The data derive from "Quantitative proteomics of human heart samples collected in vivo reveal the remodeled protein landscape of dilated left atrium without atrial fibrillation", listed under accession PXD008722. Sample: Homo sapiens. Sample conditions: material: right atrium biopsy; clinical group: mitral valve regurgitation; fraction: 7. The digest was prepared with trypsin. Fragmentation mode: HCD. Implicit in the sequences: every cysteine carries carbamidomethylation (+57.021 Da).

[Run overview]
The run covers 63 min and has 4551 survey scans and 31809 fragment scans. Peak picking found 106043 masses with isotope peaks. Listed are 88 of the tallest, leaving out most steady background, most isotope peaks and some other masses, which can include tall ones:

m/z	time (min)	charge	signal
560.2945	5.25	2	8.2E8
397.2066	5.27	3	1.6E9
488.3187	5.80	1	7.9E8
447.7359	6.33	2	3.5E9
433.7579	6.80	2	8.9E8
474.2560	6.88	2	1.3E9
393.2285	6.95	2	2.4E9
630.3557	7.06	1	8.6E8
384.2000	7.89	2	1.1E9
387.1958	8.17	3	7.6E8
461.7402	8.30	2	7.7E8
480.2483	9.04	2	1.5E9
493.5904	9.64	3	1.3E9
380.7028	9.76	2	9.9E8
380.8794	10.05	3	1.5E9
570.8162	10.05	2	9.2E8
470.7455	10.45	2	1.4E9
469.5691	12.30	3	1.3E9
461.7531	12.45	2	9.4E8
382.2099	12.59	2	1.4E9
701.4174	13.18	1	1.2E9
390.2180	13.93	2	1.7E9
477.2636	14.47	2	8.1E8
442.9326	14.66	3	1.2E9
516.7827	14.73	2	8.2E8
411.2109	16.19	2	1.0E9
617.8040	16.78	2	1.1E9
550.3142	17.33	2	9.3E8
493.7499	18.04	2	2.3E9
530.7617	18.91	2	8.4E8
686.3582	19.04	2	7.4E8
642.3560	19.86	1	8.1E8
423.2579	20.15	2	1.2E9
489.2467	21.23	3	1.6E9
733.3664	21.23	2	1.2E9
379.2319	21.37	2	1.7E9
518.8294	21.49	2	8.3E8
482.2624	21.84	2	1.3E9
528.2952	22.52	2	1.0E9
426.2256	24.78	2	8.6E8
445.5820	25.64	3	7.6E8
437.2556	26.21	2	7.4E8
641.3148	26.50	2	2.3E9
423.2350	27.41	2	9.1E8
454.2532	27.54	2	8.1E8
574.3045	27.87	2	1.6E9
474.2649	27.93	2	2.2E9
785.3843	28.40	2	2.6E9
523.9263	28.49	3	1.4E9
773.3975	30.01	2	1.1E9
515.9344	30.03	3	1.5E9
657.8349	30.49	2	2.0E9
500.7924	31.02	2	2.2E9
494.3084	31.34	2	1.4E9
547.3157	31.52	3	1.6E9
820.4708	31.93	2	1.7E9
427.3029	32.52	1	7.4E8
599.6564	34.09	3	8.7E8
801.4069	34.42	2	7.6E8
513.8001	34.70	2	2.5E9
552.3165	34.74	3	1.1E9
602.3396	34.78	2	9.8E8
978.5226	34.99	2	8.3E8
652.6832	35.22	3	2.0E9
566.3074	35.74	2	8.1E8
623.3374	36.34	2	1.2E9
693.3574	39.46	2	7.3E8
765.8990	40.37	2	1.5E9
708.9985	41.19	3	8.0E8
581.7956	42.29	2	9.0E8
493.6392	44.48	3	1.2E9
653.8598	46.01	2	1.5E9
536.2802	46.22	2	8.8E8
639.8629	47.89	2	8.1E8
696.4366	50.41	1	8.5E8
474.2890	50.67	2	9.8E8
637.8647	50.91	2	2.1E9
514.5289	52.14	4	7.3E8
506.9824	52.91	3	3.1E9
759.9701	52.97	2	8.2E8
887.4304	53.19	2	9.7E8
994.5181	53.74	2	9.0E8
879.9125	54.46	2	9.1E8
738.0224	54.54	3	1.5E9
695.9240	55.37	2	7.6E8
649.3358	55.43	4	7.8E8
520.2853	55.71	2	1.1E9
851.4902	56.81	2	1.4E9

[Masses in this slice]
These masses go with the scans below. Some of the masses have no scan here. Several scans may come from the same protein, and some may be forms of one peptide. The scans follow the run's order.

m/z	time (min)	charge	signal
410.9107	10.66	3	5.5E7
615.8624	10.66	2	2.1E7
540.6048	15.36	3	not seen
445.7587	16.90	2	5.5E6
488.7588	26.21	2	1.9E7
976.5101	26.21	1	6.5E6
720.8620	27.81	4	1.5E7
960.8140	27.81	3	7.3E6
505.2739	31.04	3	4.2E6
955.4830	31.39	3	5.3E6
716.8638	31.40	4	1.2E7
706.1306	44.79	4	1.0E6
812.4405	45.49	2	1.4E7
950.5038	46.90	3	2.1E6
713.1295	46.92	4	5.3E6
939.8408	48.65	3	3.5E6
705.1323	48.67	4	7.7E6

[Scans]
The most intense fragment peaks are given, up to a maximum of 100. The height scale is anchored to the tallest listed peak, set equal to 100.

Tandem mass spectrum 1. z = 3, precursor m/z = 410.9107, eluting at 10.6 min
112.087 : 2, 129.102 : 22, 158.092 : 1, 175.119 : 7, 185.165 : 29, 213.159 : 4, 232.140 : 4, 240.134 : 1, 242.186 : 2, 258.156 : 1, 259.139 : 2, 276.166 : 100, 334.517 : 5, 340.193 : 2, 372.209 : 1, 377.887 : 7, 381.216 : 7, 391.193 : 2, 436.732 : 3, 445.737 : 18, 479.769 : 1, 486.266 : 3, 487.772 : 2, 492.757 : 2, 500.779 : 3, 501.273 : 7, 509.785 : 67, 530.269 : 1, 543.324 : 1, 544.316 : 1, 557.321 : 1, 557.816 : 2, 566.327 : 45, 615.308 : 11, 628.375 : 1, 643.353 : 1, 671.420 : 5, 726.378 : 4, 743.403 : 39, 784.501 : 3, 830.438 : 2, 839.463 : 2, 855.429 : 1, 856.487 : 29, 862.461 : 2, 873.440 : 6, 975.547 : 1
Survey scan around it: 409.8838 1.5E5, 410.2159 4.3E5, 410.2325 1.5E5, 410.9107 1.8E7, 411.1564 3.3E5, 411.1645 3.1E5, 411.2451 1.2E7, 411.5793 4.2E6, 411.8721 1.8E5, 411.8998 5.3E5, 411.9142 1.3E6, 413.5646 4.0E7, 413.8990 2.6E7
Candidate: VLKETIRDTR
Confidence: 99%
Alternatives: none
Matched peaks: 276.166 -> y2 | 509.785 -> y8(2+) | 566.327 -> y9(2+) | 185.165 -> a2 | 445.737 -> y7(2+) | 381.216 -> y6(2+) | 501.273 -> y8-NH3(2+) | 175.119 -> y1 | 377.887 -> y9(3+) | 873.440 -> y7-NH3 | 213.159 -> b2 | 486.266 -> internal TIRD | 500.779 -> y8-H2O(2+) | 436.732 -> y7-H2O(2+) | 259.139 -> y2-NH3 | 340.193 -> y8(3+) | 242.186 -> internal LK | 557.816 -> y9-NH3(2+) | 112.087 -> imm. R-NH3 | 391.193 -> y3 | 158.092 -> y1-NH3 | 258.156 -> y2-H2O | 557.321 -> y9-H2O(2+) | 530.269 -> y4-NH3 | 643.353 -> y5-NH3 | 372.209 -> y6-H2O(2+)

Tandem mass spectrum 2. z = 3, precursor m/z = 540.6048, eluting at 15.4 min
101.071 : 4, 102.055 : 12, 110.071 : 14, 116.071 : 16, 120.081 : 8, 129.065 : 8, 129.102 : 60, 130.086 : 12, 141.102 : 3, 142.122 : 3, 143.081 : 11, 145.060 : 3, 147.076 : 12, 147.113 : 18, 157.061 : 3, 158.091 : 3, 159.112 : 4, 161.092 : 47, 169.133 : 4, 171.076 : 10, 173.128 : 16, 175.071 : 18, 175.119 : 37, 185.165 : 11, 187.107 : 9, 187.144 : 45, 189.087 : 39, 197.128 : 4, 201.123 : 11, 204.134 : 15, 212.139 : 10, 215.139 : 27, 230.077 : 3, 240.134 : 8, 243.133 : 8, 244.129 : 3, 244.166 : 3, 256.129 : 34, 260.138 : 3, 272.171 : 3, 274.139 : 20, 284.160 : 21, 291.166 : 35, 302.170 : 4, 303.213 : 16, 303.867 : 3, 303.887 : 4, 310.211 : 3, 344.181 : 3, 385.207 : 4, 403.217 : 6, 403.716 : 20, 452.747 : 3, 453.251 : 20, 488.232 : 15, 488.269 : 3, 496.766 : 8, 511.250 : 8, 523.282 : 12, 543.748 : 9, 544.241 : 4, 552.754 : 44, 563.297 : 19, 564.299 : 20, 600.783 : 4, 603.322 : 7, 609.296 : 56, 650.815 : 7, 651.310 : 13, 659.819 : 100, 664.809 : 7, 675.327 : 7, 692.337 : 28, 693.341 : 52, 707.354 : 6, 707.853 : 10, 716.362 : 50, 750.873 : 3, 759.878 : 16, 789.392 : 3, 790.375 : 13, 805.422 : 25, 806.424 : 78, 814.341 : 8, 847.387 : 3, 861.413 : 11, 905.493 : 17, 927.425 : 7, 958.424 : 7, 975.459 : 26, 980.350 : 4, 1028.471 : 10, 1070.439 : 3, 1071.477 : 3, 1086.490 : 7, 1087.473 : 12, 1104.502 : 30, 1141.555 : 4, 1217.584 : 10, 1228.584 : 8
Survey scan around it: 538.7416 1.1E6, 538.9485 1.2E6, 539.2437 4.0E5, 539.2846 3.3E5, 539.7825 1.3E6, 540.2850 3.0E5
Candidate: TSLTIENANRNDSGK
Confidence: 99%
Alternatives: none
Matched peaks: 659.819 -> y12(2+) | 129.102 -> y1-H2O | 609.296 -> y11(2+) | 716.362 -> y13(2+) | 161.092 -> a2 | 187.144 -> internal LT-CO | 552.754 -> y10(2+) | 189.087 -> b2 | 291.166 -> y3 | 1104.502 -> y10 | 215.139 -> internal LT | 975.459 -> y9 | 284.160 -> b3-H2O | 274.139 -> y3-NH3 | 147.113 -> y1 | 173.128 -> internal SL-CO | 759.878 -> y14(2+) | 204.134 -> y2 | 488.232 -> y9(2+) | 651.310 -> y12-NH3(2+) | 790.375 -> y7 | 1087.473 -> y10-NH3 | 102.055 -> imm. E | 130.086 -> y1-NH3 | 861.413 -> y8 | 201.123 -> internal SL | 707.853 -> y13-NH3(2+) | 171.076 -> b2-H2O | 1217.584 -> y11 | 187.107 -> y2-NH3 | 543.748 -> y10-H2O(2+) | 243.133 -> internal IE | 958.424 -> y9-NH3 | 650.815 -> y12-H2O(2+) | 1086.490 -> y10-H2O | 707.354 -> y13-H2O(2+) | 403.217 -> b4 | 302.170 -> b3 | 544.241 -> y10-NH3(2+) | 385.207 -> b4-H2O | 600.783 -> y11-NH3(2+) | 197.128 -> internal LT-H2O | 344.181 -> internal TIE | 750.873 -> y14-H2O(2+) | 230.077 -> internal ND | 145.060 -> internal SG

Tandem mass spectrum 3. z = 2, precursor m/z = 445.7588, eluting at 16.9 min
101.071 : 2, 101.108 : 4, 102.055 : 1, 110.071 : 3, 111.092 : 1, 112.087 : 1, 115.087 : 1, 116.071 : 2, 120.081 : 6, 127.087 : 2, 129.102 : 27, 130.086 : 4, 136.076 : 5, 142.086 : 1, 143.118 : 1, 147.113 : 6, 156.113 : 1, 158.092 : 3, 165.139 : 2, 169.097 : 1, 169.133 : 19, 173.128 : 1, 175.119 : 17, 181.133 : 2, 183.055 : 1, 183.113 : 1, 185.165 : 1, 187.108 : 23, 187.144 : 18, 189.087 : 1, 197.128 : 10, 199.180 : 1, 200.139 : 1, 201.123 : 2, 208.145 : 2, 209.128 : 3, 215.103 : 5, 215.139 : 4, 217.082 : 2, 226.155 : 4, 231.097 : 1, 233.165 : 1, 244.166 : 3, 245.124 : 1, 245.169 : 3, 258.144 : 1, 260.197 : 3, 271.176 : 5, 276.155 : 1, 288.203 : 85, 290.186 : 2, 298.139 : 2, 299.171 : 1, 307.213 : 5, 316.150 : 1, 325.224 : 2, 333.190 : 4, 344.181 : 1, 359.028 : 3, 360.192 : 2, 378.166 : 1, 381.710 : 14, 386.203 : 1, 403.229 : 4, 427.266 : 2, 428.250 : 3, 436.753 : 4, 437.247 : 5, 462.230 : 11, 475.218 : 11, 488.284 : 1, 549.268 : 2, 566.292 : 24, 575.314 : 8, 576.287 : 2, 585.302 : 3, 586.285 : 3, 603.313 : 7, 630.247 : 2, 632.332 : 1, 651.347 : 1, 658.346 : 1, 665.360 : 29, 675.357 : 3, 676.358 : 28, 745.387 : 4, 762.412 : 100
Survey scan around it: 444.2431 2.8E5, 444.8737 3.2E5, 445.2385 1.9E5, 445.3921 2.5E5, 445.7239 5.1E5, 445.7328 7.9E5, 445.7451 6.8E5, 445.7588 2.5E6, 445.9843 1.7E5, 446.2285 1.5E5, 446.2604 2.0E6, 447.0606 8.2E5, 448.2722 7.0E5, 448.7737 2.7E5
Candidate: KPVYDLR
Confidence: 99%
Alternatives: none
Matched peaks: 762.412 -> y6 | 288.203 -> y2 | 665.360 -> y5 | 566.292 -> y4 | 169.133 -> internal PV-CO | 175.119 -> y1 | 381.710 -> y6(2+) | 475.218 -> internal PVYD | 197.128 -> internal PV | 575.314 -> a5 | 603.313 -> b5 | 136.076 -> imm. Y | 437.247 -> parent-NH3(2+) | 307.213 -> b3-H2O | 271.176 -> y2-NH3 | 226.155 -> b2 | 436.753 -> parent-H2O(2+) | 745.387 -> y6-NH3 | 403.229 -> y3 | 101.108 -> a1 | 158.092 -> y1-NH3 | 586.285 -> b5-NH3 | 585.302 -> b5-H2O | 209.128 -> b2-NH3 | 325.224 -> b3 | 208.145 -> b2-H2O | 549.268 -> y4-NH3 | 360.192 -> internal PVY | 378.166 -> internal VYD | 488.284 -> b4 | 386.203 -> y3-NH3 | 112.087 -> imm. R-NH3

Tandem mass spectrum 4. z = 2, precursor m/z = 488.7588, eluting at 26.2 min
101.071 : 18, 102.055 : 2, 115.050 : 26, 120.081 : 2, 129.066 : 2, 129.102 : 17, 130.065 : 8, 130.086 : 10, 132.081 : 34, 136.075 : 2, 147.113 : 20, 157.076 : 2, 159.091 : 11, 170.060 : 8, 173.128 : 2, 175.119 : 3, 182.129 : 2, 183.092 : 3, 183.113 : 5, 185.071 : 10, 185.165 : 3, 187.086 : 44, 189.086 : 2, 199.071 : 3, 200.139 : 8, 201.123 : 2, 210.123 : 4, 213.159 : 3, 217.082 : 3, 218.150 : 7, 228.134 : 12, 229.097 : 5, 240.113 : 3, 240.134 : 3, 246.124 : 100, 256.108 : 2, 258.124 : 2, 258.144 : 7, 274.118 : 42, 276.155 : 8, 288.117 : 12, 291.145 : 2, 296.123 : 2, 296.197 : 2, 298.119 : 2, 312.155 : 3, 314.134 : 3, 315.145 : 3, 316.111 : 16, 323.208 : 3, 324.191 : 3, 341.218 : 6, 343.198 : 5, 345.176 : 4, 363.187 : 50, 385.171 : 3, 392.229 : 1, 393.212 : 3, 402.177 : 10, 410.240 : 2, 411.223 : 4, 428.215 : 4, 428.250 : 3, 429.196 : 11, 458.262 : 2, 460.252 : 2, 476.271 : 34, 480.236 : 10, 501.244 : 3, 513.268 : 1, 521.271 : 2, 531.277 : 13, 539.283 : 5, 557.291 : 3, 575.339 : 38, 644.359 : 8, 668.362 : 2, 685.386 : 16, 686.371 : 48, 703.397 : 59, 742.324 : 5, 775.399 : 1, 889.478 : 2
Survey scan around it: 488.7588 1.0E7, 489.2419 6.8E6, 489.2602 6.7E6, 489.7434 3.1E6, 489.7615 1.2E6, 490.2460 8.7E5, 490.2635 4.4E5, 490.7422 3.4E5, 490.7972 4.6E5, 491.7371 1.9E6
Candidate: SWQVISEK
Confidence: 99%
Alternatives: none
Matched peaks: 246.124 -> a2 | 703.397 -> y6 | 363.187 -> y3 | 686.371 -> y6-NH3 | 274.118 -> b2 | 575.339 -> y5 | 476.271 -> y4 | 147.113 -> y1 | 101.071 -> imm. Q | 129.102 -> y1-H2O | 685.386 -> y6-H2O | 228.134 -> internal QV | 159.091 -> imm. W | 130.086 -> y1-NH3 | 402.177 -> b3 | 276.155 -> y2 | 200.139 -> internal QV-CO | 258.144 -> y2-H2O | 341.218 -> internal QVI | 183.113 -> internal IS-H2O | 343.198 -> y6-H2O(2+) | 345.176 -> y3-H2O | 217.082 -> internal SE | 315.145 -> internal WQ | 199.071 -> internal SE-H2O | 213.159 -> internal VI | 185.165 -> internal VI-CO | 428.250 -> internal QVIS | 501.244 -> b4 | 458.262 -> y4-H2O | 256.108 -> b2-H2O | 102.055 -> imm. E | 201.123 -> internal IS | 189.086 -> internal SE-CO | 889.478 -> y7 | 173.128 -> internal IS-CO

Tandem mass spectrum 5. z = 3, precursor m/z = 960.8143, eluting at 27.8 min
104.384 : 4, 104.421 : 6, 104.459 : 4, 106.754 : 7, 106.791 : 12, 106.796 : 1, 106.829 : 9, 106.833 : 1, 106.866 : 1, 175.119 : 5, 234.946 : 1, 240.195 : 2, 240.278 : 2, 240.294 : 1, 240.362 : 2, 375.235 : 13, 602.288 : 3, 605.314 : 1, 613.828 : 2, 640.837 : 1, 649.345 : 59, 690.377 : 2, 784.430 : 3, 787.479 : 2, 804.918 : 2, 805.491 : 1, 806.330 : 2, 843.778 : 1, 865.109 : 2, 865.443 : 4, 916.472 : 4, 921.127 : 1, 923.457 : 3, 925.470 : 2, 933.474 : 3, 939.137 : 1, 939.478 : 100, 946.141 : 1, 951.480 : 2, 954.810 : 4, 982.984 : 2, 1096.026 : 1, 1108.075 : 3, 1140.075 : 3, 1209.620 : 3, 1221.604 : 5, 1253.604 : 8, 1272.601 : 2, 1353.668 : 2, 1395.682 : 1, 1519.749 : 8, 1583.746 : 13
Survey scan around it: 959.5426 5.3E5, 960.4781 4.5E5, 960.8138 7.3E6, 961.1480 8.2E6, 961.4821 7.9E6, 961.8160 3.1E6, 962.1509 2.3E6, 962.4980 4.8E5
Candidate: ASEASRPIM[+15.9949]AQNPVDAPGRPEVTDVTR
Confidence: 90%
Alternatives: none
Matched peaks: 939.478 -> parent-CH4SO(3+) | 649.345 -> y12(2+) | 375.235 -> y3 | 1583.746 -> b15 | 1519.749 -> b15-CH4SO | 1253.604 -> b24(2+) | 175.119 -> y1 | 954.810 -> parent-H2O(3+) | 916.472 -> y8 | 865.443 -> y24(3+) iso1 | 602.288 -> b6 | 1140.075 -> y21(2+) | 1209.620 -> y11-NH3 | 1108.075 -> y21-CH4SO(2+) | 982.984 -> b19(2+) | 865.109 -> y24(3+) | 690.377 -> y6 | 613.828 -> y11(2+) | 1353.668 -> b26(2+) | 804.918 -> y15(2+) | 1272.601 -> b12 | 1096.026 -> b21(2+) | 640.837 -> y12-NH3(2+) | 1395.682 -> y13-NH3 | 605.314 -> y11-NH3(2+)

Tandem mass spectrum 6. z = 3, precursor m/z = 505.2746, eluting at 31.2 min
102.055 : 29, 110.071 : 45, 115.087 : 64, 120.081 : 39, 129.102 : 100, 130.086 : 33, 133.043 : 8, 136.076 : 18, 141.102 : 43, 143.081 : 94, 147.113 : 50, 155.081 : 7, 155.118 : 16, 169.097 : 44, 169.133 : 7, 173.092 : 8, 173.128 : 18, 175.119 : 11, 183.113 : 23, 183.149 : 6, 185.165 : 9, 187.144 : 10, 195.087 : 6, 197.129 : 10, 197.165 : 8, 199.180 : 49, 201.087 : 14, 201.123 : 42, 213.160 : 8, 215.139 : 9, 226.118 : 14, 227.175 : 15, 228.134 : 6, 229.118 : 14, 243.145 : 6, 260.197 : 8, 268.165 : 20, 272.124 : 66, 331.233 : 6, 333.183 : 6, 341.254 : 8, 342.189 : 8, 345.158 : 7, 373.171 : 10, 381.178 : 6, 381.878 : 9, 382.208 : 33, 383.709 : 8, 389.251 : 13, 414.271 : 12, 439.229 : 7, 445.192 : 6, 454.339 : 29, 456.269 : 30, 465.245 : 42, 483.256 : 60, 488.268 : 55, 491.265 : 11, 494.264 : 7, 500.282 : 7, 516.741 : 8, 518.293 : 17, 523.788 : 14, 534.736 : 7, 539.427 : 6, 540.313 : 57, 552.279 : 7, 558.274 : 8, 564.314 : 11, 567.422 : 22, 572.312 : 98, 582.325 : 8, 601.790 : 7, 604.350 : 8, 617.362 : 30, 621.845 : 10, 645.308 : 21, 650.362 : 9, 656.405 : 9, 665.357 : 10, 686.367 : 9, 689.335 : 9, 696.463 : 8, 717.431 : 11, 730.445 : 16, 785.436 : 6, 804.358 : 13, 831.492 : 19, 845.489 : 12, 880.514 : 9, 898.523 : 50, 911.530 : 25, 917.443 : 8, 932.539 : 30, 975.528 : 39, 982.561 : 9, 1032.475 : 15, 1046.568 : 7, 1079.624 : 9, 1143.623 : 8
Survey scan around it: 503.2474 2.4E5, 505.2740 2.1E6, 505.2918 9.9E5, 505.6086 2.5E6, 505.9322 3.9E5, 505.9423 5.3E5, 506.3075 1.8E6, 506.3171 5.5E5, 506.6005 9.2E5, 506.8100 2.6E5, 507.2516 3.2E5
Candidate: AAEVPAPIRDLSM[+15.9949]K
Confidence: 99%
Alternatives: none
Matched peaks: 129.102 -> y1-H2O | 572.312 -> y10(2+) | 143.081 -> b2 | 272.124 -> b3 | 115.087 -> a2 | 540.313 -> y10-CH4SO(2+) | 488.268 -> y8(2+) | 147.113 -> y1 | 975.528 -> y8 | 130.086 -> y1-NH3 | 456.269 -> y8-CH4SO(2+) | 102.055 -> imm. E | 911.530 -> y8-CH4SO | 268.165 -> internal VPA | 523.788 -> y9(2+) | 621.845 -> y11(2+) | 982.561 -> y9-CH4SO | 686.367 -> y12(2+) | 1079.624 -> y10-CH4SO | 650.362 -> internal PAPIRD | 1143.623 -> y10 | 1046.568 -> y9 | 494.264 -> y4 | 381.178 -> y3

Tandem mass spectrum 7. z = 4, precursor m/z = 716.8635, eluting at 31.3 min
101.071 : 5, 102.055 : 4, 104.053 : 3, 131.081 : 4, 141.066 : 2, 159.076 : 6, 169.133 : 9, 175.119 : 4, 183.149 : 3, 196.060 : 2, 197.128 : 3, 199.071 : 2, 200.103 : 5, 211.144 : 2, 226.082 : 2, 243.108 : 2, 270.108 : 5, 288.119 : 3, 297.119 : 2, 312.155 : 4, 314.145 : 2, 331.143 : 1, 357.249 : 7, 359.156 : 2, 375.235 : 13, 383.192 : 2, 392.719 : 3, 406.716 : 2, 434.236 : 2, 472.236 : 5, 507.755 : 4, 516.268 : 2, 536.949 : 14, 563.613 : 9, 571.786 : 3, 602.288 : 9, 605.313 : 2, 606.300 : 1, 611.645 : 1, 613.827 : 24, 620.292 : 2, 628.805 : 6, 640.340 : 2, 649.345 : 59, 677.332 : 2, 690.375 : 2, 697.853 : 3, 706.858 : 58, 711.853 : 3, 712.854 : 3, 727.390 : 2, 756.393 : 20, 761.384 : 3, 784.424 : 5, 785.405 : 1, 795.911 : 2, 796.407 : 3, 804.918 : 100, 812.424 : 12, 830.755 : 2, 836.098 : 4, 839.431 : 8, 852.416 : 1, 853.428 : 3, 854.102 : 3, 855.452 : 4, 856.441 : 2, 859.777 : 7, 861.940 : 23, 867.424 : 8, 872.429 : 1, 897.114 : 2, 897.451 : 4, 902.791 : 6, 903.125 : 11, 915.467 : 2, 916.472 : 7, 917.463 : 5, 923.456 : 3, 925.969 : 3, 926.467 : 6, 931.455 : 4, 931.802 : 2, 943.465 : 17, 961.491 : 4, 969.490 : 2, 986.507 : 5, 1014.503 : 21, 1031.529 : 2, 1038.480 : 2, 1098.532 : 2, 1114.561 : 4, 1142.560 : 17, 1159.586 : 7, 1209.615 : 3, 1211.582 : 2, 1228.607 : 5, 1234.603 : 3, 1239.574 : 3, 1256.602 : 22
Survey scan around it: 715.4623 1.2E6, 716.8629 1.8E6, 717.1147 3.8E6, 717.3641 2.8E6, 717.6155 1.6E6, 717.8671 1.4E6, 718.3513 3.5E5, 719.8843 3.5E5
Relative to scan 5, the neutral mass is about 16.00 Da lighter. Recurring here: scan 5's b6, y1, y3, y6, y8, y11(2+), y12(2+) and y15(2+). Moved by the same mass, divided by the ion's charge: that scan's b12 to 1256.602, y24(3+) to 859.777.
Candidate: ASEASRPIMAQNPVDAPGRPEVTDVTR
Confidence: 99%
Alternatives: none
Matched peaks: 804.918 -> y15(2+) | 649.345 -> y12(2+) | 706.858 -> y13(2+) | 613.827 -> y11(2+) | 861.940 -> y16(2+) | 1256.602 -> b12 | 1014.503 -> b10 | 756.393 -> y14(2+) | 943.465 -> b9 | 1142.560 -> b11 | 536.949 -> y15(3+) | 375.235 -> y3 | 812.424 -> b8 | 903.125 -> y25(3+) iso1 | 169.133 -> internal PV-CO | 602.288 -> b6 | 916.472 -> y8 | 859.777 -> y24(3+) | 159.076 -> b2 | 628.805 -> b12(2+) | 926.467 -> y17(2+) iso1 | 902.791 -> y25(3+) | 917.463 -> y17-NH3(2+) | 101.071 -> imm. Q | 986.507 -> a10 | 1228.607 -> a12 | 270.108 -> b3-H2O | 472.236 -> b9(2+) | 200.103 -> internal AQ | 836.098 -> y23(3+) | 507.755 -> b10(2+) | 175.119 -> y1 | 131.081 -> a2 | 1114.561 -> a11 | 312.155 -> internal PVD | 897.451 -> b26(3+) | 961.491 -> y18(2+) | 102.055 -> imm. E | 571.786 -> b11(2+) | 197.128 -> internal PV | 697.853 -> y13-H2O(2+) | 853.428 -> y16-NH3(2+) | 288.119 -> b3 | 796.407 -> y15-NH3(2+) | 104.053 -> imm. M | 1209.615 -> y11-NH3 | 925.969 -> y17(2+) | 1239.574 -> b12-NH3 | 183.149 -> internal PI-CO | 620.292 -> b12-NH3(2+) | 795.911 -> y15-H2O(2+) | 141.066 -> b2-H2O | 915.467 -> a9 | 690.375 -> y6 | 243.108 -> internal QN | 359.156 -> b4 | 211.144 -> internal PI | 314.145 -> internal AQN | 383.192 -> internal PVDA | 931.802 -> y26(3+) | 406.716 -> b8(2+) | 677.332 -> b13(2+) | 640.340 -> y12-H2O(2+) | 605.313 -> y11-NH3(2+) | 331.143 -> internal MAQ

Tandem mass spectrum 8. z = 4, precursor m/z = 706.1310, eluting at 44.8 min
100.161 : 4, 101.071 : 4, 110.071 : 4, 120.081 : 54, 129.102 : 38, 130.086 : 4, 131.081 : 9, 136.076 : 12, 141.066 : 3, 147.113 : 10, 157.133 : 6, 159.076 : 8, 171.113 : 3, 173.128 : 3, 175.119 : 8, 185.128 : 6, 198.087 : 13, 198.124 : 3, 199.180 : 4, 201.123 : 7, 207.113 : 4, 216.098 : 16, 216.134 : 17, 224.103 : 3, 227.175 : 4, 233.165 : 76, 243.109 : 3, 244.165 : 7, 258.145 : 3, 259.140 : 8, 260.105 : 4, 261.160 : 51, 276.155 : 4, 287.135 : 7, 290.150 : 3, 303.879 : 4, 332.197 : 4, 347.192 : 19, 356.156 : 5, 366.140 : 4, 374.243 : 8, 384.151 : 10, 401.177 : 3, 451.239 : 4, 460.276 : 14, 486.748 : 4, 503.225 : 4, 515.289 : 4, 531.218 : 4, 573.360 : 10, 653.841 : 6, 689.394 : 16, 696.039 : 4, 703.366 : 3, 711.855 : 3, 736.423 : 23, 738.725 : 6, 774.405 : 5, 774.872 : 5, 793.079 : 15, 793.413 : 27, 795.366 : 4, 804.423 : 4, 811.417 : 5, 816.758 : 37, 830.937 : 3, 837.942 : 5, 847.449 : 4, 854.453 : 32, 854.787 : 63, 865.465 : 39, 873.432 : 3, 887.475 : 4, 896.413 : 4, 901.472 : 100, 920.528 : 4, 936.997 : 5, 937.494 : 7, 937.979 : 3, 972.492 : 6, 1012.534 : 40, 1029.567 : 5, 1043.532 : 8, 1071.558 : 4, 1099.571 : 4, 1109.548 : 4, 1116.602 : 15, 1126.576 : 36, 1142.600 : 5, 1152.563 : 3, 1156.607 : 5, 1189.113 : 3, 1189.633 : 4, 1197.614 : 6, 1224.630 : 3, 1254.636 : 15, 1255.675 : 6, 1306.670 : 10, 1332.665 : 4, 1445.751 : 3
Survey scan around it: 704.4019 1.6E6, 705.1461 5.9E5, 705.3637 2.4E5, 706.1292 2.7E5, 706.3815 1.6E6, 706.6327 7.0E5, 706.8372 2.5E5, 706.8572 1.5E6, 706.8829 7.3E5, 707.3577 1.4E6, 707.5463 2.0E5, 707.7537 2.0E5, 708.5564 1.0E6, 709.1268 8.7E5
Candidate: LFIAYQGRPTPTAVW[+3.9949]SKPDSNLSLR
Confidence: 90%
Alternatives: none
Matched peaks: 901.472 -> y8 | 233.165 -> a2 | 854.787 -> y23(3+) iso1 | 120.081 -> imm. F | 261.160 -> b2 | 1012.534 -> y9-NH3 | 816.758 -> y22(3+) | 854.453 -> y23(3+) | 793.413 -> y21(3+) iso1 | 216.134 -> internal SK | 689.394 -> y6 | 1116.602 -> y10 | 793.079 -> y21(3+) | 136.076 -> imm. Y | 1306.670 -> y11 | 175.119 -> y1 | 374.243 -> b3 | 937.494 -> y17(2+) iso1 | 201.123 -> internal LS | 738.725 -> y20(3+) | 653.841 -> y11(2+) | 185.128 -> internal IA | 157.133 -> internal IA-CO | 1029.567 -> y9 | 837.942 -> y15(2+) | 936.997 -> y17(2+) | 804.423 -> y7 | 696.039 -> y19(3+) | 451.239 -> y8(2+) | 515.289 -> y9(2+) | 1099.571 -> y10-NH3 | 332.197 -> internal FIA | 101.071 -> imm. Q | 1224.630 -> y22(2+) | 171.113 -> internal AV | 1189.113 -> y21(2+) | 173.128 -> internal LS-CO | 198.124 -> internal SK-H2O | 290.150 -> internal VW[+3.9949]

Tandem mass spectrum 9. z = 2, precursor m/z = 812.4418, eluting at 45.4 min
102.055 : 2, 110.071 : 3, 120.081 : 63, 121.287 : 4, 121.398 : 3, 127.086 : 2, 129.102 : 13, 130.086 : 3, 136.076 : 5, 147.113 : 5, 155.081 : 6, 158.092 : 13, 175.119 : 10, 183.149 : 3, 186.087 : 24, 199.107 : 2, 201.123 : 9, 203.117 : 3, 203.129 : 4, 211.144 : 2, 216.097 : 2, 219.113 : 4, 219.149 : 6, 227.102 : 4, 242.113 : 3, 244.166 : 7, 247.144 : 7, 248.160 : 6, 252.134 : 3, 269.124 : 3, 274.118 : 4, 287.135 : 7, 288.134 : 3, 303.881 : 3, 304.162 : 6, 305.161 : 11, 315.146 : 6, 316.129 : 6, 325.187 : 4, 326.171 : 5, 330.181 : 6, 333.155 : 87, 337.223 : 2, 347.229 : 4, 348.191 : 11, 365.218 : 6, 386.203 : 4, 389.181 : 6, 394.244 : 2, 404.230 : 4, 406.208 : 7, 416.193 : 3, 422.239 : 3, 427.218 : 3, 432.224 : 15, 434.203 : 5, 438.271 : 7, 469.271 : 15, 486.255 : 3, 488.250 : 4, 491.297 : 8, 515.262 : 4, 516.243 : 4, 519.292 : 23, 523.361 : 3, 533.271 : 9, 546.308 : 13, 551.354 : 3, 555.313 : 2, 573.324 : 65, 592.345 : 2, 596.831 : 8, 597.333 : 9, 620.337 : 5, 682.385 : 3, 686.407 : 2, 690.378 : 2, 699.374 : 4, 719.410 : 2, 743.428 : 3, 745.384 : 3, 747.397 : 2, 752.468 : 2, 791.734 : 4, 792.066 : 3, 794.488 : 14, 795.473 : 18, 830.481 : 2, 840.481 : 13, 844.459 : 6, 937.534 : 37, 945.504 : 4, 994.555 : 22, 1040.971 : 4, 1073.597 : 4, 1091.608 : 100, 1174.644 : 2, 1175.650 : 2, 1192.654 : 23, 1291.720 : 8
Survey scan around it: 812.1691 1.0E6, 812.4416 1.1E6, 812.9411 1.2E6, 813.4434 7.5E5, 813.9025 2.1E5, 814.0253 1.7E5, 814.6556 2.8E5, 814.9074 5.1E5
Candidate: NAFVTPGPPGIPEVTK
Confidence: 99%
Alternatives: none
Matched peaks: 1091.608 -> y11 | 333.155 -> b3 | 573.324 -> y5 | 120.081 -> imm. F | 937.534 -> y9 | 186.087 -> b2 | 519.292 -> internal PGPPGI | 1192.654 -> y12 | 994.555 -> y10 | 432.224 -> b4 | 469.271 -> y9(2+) | 840.481 -> y8 | 546.308 -> y11(2+) | 158.092 -> a2 | 129.102 -> y1-H2O | 348.191 -> internal FVT | 305.161 -> a3 | 533.271 -> b5 | 201.123 -> internal VT | 597.333 -> y12(2+) iso1 | 596.831 -> y12(2+) | 1291.720 -> y13 | 406.208 -> internal PGPPG | 247.144 -> internal FV | 316.129 -> b3-NH3 | 365.218 -> internal PPGI | 330.181 -> internal FVT-H2O | 155.081 -> internal PG | 248.160 -> y2 | 219.149 -> internal FV-CO | 315.146 -> b3-H2O | 147.113 -> y1 | 326.171 -> internal PEV | 347.229 -> y3 | 219.113 -> internal AF | 515.262 -> b5-H2O | 404.230 -> a4 | 516.243 -> b5-NH3 | 1073.597 -> y11-H2O | 227.102 -> internal PE | 743.428 -> y7 | 130.086 -> y1-NH3 | 427.218 -> internal PEVT | 183.149 -> internal IP-CO | 252.134 -> internal PGP | 1175.650 -> y12-H2O iso1 | 102.055 -> imm. E | 1174.644 -> y12-H2O | 555.313 -> y5-H2O | 686.407 -> y6 | 199.107 -> internal TP | 127.086 -> internal PG-CO | 211.144 -> internal IP

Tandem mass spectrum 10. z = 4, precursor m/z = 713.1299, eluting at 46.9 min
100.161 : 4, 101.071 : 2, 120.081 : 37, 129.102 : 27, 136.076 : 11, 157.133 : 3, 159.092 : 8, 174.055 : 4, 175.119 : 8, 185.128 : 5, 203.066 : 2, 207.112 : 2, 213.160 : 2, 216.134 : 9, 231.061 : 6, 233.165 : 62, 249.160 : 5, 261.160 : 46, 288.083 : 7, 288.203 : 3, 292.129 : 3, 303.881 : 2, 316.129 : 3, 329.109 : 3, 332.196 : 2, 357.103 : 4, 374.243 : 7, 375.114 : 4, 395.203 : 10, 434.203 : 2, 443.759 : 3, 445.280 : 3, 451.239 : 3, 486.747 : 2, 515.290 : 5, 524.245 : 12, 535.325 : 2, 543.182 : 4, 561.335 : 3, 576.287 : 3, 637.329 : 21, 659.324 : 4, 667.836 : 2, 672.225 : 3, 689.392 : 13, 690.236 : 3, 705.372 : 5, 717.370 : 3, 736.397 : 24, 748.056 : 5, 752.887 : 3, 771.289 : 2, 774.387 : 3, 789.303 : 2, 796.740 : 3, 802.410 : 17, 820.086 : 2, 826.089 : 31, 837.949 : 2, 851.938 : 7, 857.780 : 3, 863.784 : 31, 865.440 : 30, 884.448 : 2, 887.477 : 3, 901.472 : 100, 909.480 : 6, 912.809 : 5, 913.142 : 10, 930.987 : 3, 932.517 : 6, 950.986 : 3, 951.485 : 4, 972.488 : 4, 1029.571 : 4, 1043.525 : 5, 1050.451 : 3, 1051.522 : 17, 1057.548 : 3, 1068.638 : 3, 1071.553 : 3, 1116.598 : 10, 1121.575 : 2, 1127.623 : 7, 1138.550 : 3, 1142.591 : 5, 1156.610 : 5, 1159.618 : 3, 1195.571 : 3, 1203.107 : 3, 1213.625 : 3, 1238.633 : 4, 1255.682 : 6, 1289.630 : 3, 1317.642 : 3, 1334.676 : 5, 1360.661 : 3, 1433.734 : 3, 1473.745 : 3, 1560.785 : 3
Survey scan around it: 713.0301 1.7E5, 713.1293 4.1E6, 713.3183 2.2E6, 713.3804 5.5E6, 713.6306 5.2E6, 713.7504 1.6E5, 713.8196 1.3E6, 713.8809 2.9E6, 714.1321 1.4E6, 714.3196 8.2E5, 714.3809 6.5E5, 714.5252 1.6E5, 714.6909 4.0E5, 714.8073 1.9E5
Against scan 8, the neutral mass is about 28.00 Da heavier. The peaks in common include scan 8's b3, y1, y6, y8, y8(2+), y9, y9(2+) and y10. Shifted by that mass, divided by the ion's charge: scan 8's y11 to 1334.676, y11(2+) to 667.836, y15(2+) to 851.938, y17(2+) to 950.986, y19(3+) to 705.372.
Candidate: LFIAYQGRPTPTAVW[+31.9898]SKPDSNLSLR
Confidence: 90%
Alternatives: none
Matched peaks: 901.472 -> y8 | 233.165 -> a2 | 261.160 -> b2 | 120.081 -> imm. F | 863.784 -> y23(3+) | 826.089 -> y22(3+) | 736.397 -> b6 | 802.410 -> y21(3+) | 689.392 -> y6 | 136.076 -> imm. Y | 1116.598 -> y10 | 913.142 -> y24(3+) iso1 | 216.134 -> internal SK | 159.092 -> imm. W | 175.119 -> y1 | 374.243 -> b3 | 851.938 -> y15(2+) | 748.056 -> y20(3+) | 912.809 -> y24(3+) | 1334.676 -> y11 | 185.128 -> internal IA | 705.372 -> y19(3+) | 515.290 -> y9(2+) | 1238.633 -> y22(2+) | 1029.571 -> y9 | 659.324 -> y11-NH3(2+) | 951.485 -> y17(2+) iso1 | 1203.107 -> y21(2+) | 451.239 -> y8(2+) | 157.133 -> internal IA-CO | 717.370 -> y12(2+) | 288.203 -> y2 | 752.887 -> y13(2+) | 1317.642 -> y11-NH3 | 950.986 -> y17(2+) | 445.280 -> b4 | 292.129 -> internal YQ | 1433.734 -> y12 | 1057.548 -> y19(2+) | 203.066 -> internal DS | 101.071 -> imm. Q | 332.196 -> internal FIA | 1121.575 -> y20(2+) | 667.836 -> y11(2+) | 434.203 -> internal W[+31.9898]SK | 884.448 -> y8-NH3

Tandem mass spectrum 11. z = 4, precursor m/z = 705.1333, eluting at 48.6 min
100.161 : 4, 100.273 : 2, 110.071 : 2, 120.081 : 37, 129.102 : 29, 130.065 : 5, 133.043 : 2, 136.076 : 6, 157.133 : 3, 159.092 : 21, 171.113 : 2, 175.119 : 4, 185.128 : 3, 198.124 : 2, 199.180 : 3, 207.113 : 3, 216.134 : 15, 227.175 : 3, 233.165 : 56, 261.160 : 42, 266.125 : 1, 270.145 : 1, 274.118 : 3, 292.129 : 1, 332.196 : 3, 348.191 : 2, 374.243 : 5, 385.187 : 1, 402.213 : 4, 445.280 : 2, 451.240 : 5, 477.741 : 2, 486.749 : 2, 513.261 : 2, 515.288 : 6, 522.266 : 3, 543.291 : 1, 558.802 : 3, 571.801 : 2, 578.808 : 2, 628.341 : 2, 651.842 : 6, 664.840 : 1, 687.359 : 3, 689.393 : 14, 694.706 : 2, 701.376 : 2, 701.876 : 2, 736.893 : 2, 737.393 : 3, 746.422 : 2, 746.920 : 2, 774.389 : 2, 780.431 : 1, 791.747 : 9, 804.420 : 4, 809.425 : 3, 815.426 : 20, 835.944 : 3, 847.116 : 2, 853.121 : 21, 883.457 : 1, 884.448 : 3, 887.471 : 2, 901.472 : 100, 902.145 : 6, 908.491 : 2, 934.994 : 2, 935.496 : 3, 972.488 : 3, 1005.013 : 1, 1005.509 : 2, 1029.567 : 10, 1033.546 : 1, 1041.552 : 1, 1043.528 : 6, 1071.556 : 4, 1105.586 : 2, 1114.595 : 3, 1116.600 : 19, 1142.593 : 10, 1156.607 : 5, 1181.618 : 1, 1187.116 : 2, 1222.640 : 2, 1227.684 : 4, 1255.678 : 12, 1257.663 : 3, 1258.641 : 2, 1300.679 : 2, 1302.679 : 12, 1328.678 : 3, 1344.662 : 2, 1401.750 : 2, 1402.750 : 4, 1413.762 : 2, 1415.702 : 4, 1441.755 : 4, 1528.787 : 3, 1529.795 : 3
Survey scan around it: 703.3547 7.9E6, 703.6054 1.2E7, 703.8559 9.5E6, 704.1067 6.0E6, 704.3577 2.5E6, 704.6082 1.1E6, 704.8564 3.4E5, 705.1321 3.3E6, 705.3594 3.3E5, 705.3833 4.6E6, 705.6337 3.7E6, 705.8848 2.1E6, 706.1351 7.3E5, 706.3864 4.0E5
Compared with scan 8, this peptide measures about 3.99 Da lighter. The peaks in common include that scan's y1, y6, y7, y8, y8(2+), y9, y9(2+) and y10. Shifted by that mass, divided by the ion's charge: scan 8's y11 to 1302.679, y11(2+) to 651.842, y15(2+) to 835.944, y17(2+) to 934.994, y19(3+) to 694.706.
Candidate: LFIAYQGRPTPTAVWSKPDSNLSLR
Confidence: 99%
Alternatives: none
Matched peaks: 901.472 -> y8 | 233.165 -> a2 | 261.160 -> b2 | 120.081 -> imm. F | 853.121 -> y23(3+) | 159.092 -> imm. W | 815.426 -> y22(3+) | 1116.600 -> y10 | 216.134 -> internal SK | 689.393 -> y6 | 1302.679 -> y11 | 1029.567 -> y9 | 791.747 -> y21(3+) | 136.076 -> imm. Y | 902.145 -> y24(3+) | 651.842 -> y11(2+) | 515.288 -> y9(2+) | 374.243 -> b3 | 451.240 -> y8(2+) | 804.420 -> y7 | 175.119 -> y1 | 402.213 -> internal WSK | 157.133 -> internal IA-CO | 935.496 -> y17(2+) iso1 | 185.128 -> internal IA | 737.393 -> y20(3+) | 835.944 -> y15(2+) | 558.802 -> y10(2+) | 274.118 -> internal WS | 332.196 -> internal FIA | 884.448 -> y8-NH3 | 694.706 -> y19(3+) | 934.994 -> y17(2+) | 198.124 -> internal SK-H2O | 1222.640 -> y22(2+) | 701.876 -> y12(2+) iso1 | 701.376 -> y12(2+) | 736.893 -> y13(2+) | 171.113 -> internal AV | 1401.750 -> y12 | 445.280 -> b4 | 1105.586 -> y20(2+) | 1187.116 -> y21(2+) | 348.191 -> internal IAY | 883.457 -> y8-H2O | 292.129 -> internal YQ | 270.145 -> internal PTA | 1041.552 -> y19(2+)

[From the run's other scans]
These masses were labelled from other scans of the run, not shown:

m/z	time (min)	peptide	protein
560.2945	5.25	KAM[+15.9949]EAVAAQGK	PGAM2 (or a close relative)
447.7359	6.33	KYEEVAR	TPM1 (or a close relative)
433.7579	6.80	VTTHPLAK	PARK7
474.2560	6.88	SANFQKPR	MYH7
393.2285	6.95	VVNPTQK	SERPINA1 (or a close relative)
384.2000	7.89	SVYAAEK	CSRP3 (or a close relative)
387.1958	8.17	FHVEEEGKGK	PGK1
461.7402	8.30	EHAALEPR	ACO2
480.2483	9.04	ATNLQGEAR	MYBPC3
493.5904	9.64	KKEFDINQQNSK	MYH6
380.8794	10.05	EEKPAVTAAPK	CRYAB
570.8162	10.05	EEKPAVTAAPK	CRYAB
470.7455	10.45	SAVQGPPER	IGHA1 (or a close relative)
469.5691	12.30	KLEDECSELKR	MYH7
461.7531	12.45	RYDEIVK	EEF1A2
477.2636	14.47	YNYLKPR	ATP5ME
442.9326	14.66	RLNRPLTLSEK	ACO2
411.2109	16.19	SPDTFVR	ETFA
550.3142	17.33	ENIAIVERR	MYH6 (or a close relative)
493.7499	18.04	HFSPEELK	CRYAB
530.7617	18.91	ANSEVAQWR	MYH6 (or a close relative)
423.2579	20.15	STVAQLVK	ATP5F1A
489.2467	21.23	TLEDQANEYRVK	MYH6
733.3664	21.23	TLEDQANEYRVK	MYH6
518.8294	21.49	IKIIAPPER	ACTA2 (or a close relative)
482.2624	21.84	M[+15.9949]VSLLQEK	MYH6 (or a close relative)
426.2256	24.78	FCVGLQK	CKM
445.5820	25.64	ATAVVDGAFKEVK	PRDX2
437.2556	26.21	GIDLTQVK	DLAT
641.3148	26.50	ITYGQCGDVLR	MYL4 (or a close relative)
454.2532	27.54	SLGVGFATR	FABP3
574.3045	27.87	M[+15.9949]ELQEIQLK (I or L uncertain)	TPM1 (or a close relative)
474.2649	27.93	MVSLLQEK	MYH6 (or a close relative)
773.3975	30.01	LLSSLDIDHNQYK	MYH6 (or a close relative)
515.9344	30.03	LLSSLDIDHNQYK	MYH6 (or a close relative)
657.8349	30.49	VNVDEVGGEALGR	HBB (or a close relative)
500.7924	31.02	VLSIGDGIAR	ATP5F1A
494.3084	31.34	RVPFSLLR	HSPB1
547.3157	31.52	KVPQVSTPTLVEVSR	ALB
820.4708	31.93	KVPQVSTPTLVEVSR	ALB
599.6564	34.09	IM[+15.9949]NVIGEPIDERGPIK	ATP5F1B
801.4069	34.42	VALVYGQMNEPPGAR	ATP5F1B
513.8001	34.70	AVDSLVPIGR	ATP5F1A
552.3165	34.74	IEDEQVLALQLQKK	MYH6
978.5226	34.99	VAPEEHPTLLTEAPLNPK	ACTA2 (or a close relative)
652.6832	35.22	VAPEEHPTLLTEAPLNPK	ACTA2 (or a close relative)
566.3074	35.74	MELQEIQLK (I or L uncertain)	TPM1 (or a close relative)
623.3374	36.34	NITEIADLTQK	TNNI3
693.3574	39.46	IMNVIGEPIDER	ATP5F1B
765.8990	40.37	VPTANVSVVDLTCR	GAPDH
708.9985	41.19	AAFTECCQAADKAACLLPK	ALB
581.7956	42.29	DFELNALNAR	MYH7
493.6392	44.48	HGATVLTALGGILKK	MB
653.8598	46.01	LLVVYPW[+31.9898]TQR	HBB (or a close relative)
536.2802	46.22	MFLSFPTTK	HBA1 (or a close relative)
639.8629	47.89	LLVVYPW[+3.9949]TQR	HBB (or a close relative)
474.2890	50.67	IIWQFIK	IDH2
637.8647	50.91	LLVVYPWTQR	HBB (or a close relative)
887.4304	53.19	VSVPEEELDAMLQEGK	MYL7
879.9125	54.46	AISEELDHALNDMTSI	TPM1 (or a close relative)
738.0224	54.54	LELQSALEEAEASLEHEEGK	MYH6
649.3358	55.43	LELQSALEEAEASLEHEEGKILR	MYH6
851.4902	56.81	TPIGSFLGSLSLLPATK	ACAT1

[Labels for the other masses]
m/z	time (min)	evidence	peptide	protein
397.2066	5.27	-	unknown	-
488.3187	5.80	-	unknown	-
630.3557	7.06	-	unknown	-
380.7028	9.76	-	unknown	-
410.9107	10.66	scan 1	VLKETIRDTR	TTN
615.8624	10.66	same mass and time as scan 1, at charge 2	VLKETIRDTR	TTN
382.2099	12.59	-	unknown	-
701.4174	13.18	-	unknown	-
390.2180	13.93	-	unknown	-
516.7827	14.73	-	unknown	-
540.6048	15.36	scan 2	TSLTIENANRNDSGK	TTN
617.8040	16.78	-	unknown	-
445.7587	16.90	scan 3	KPVYDLR	TTN
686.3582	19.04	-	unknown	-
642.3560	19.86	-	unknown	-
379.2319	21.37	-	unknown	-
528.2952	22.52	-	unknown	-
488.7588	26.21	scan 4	SWQVISEK	TTN
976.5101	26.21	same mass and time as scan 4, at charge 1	SWQVISEK	TTN
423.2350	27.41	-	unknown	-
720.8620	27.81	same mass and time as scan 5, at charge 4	ASEASRPIM[+15.9949]AQNPVDAPGRPEVTDVTR	TTN
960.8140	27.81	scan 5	ASEASRPIM[+15.9949]AQNPVDAPGRPEVTDVTR	TTN
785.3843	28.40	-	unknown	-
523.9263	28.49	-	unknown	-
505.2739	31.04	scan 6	AAEVPAPIRDLSM[+15.9949]K	TTN
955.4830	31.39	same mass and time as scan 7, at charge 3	ASEASRPIMAQNPVDAPGRPEVTDVTR	TTN
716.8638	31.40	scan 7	ASEASRPIMAQNPVDAPGRPEVTDVTR	TTN
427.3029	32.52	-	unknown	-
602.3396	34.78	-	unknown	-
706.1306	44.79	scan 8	LFIAYQGRPTPTAVW[+3.9949]SKPDSNLSLR	TTN
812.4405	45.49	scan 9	NAFVTPGPPGIPEVTK	TTN
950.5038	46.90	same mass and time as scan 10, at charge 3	LFIAYQGRPTPTAVW[+31.9898]SKPDSNLSLR	TTN
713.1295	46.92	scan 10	LFIAYQGRPTPTAVW[+31.9898]SKPDSNLSLR	TTN
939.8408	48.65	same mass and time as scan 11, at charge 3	LFIAYQGRPTPTAVWSKPDSNLSLR	TTN
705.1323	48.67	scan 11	LFIAYQGRPTPTAVWSKPDSNLSLR	TTN
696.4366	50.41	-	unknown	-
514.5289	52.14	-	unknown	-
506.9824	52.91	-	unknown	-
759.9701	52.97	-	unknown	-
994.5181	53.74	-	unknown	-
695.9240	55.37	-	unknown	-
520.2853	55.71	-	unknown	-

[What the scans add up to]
- Scans 1, 2, 3, 4, 5, 6, 7, 8, 9, 10 and 11: 8 peptides of Titin (TTN, Q8WZ42). These scans cover residues 26962-26968, 27167-27181, 27988-28003, 28042-28051, 28386-28399, 29304-29328, 29421-29428 and 29853-29879 of its 34350 residues.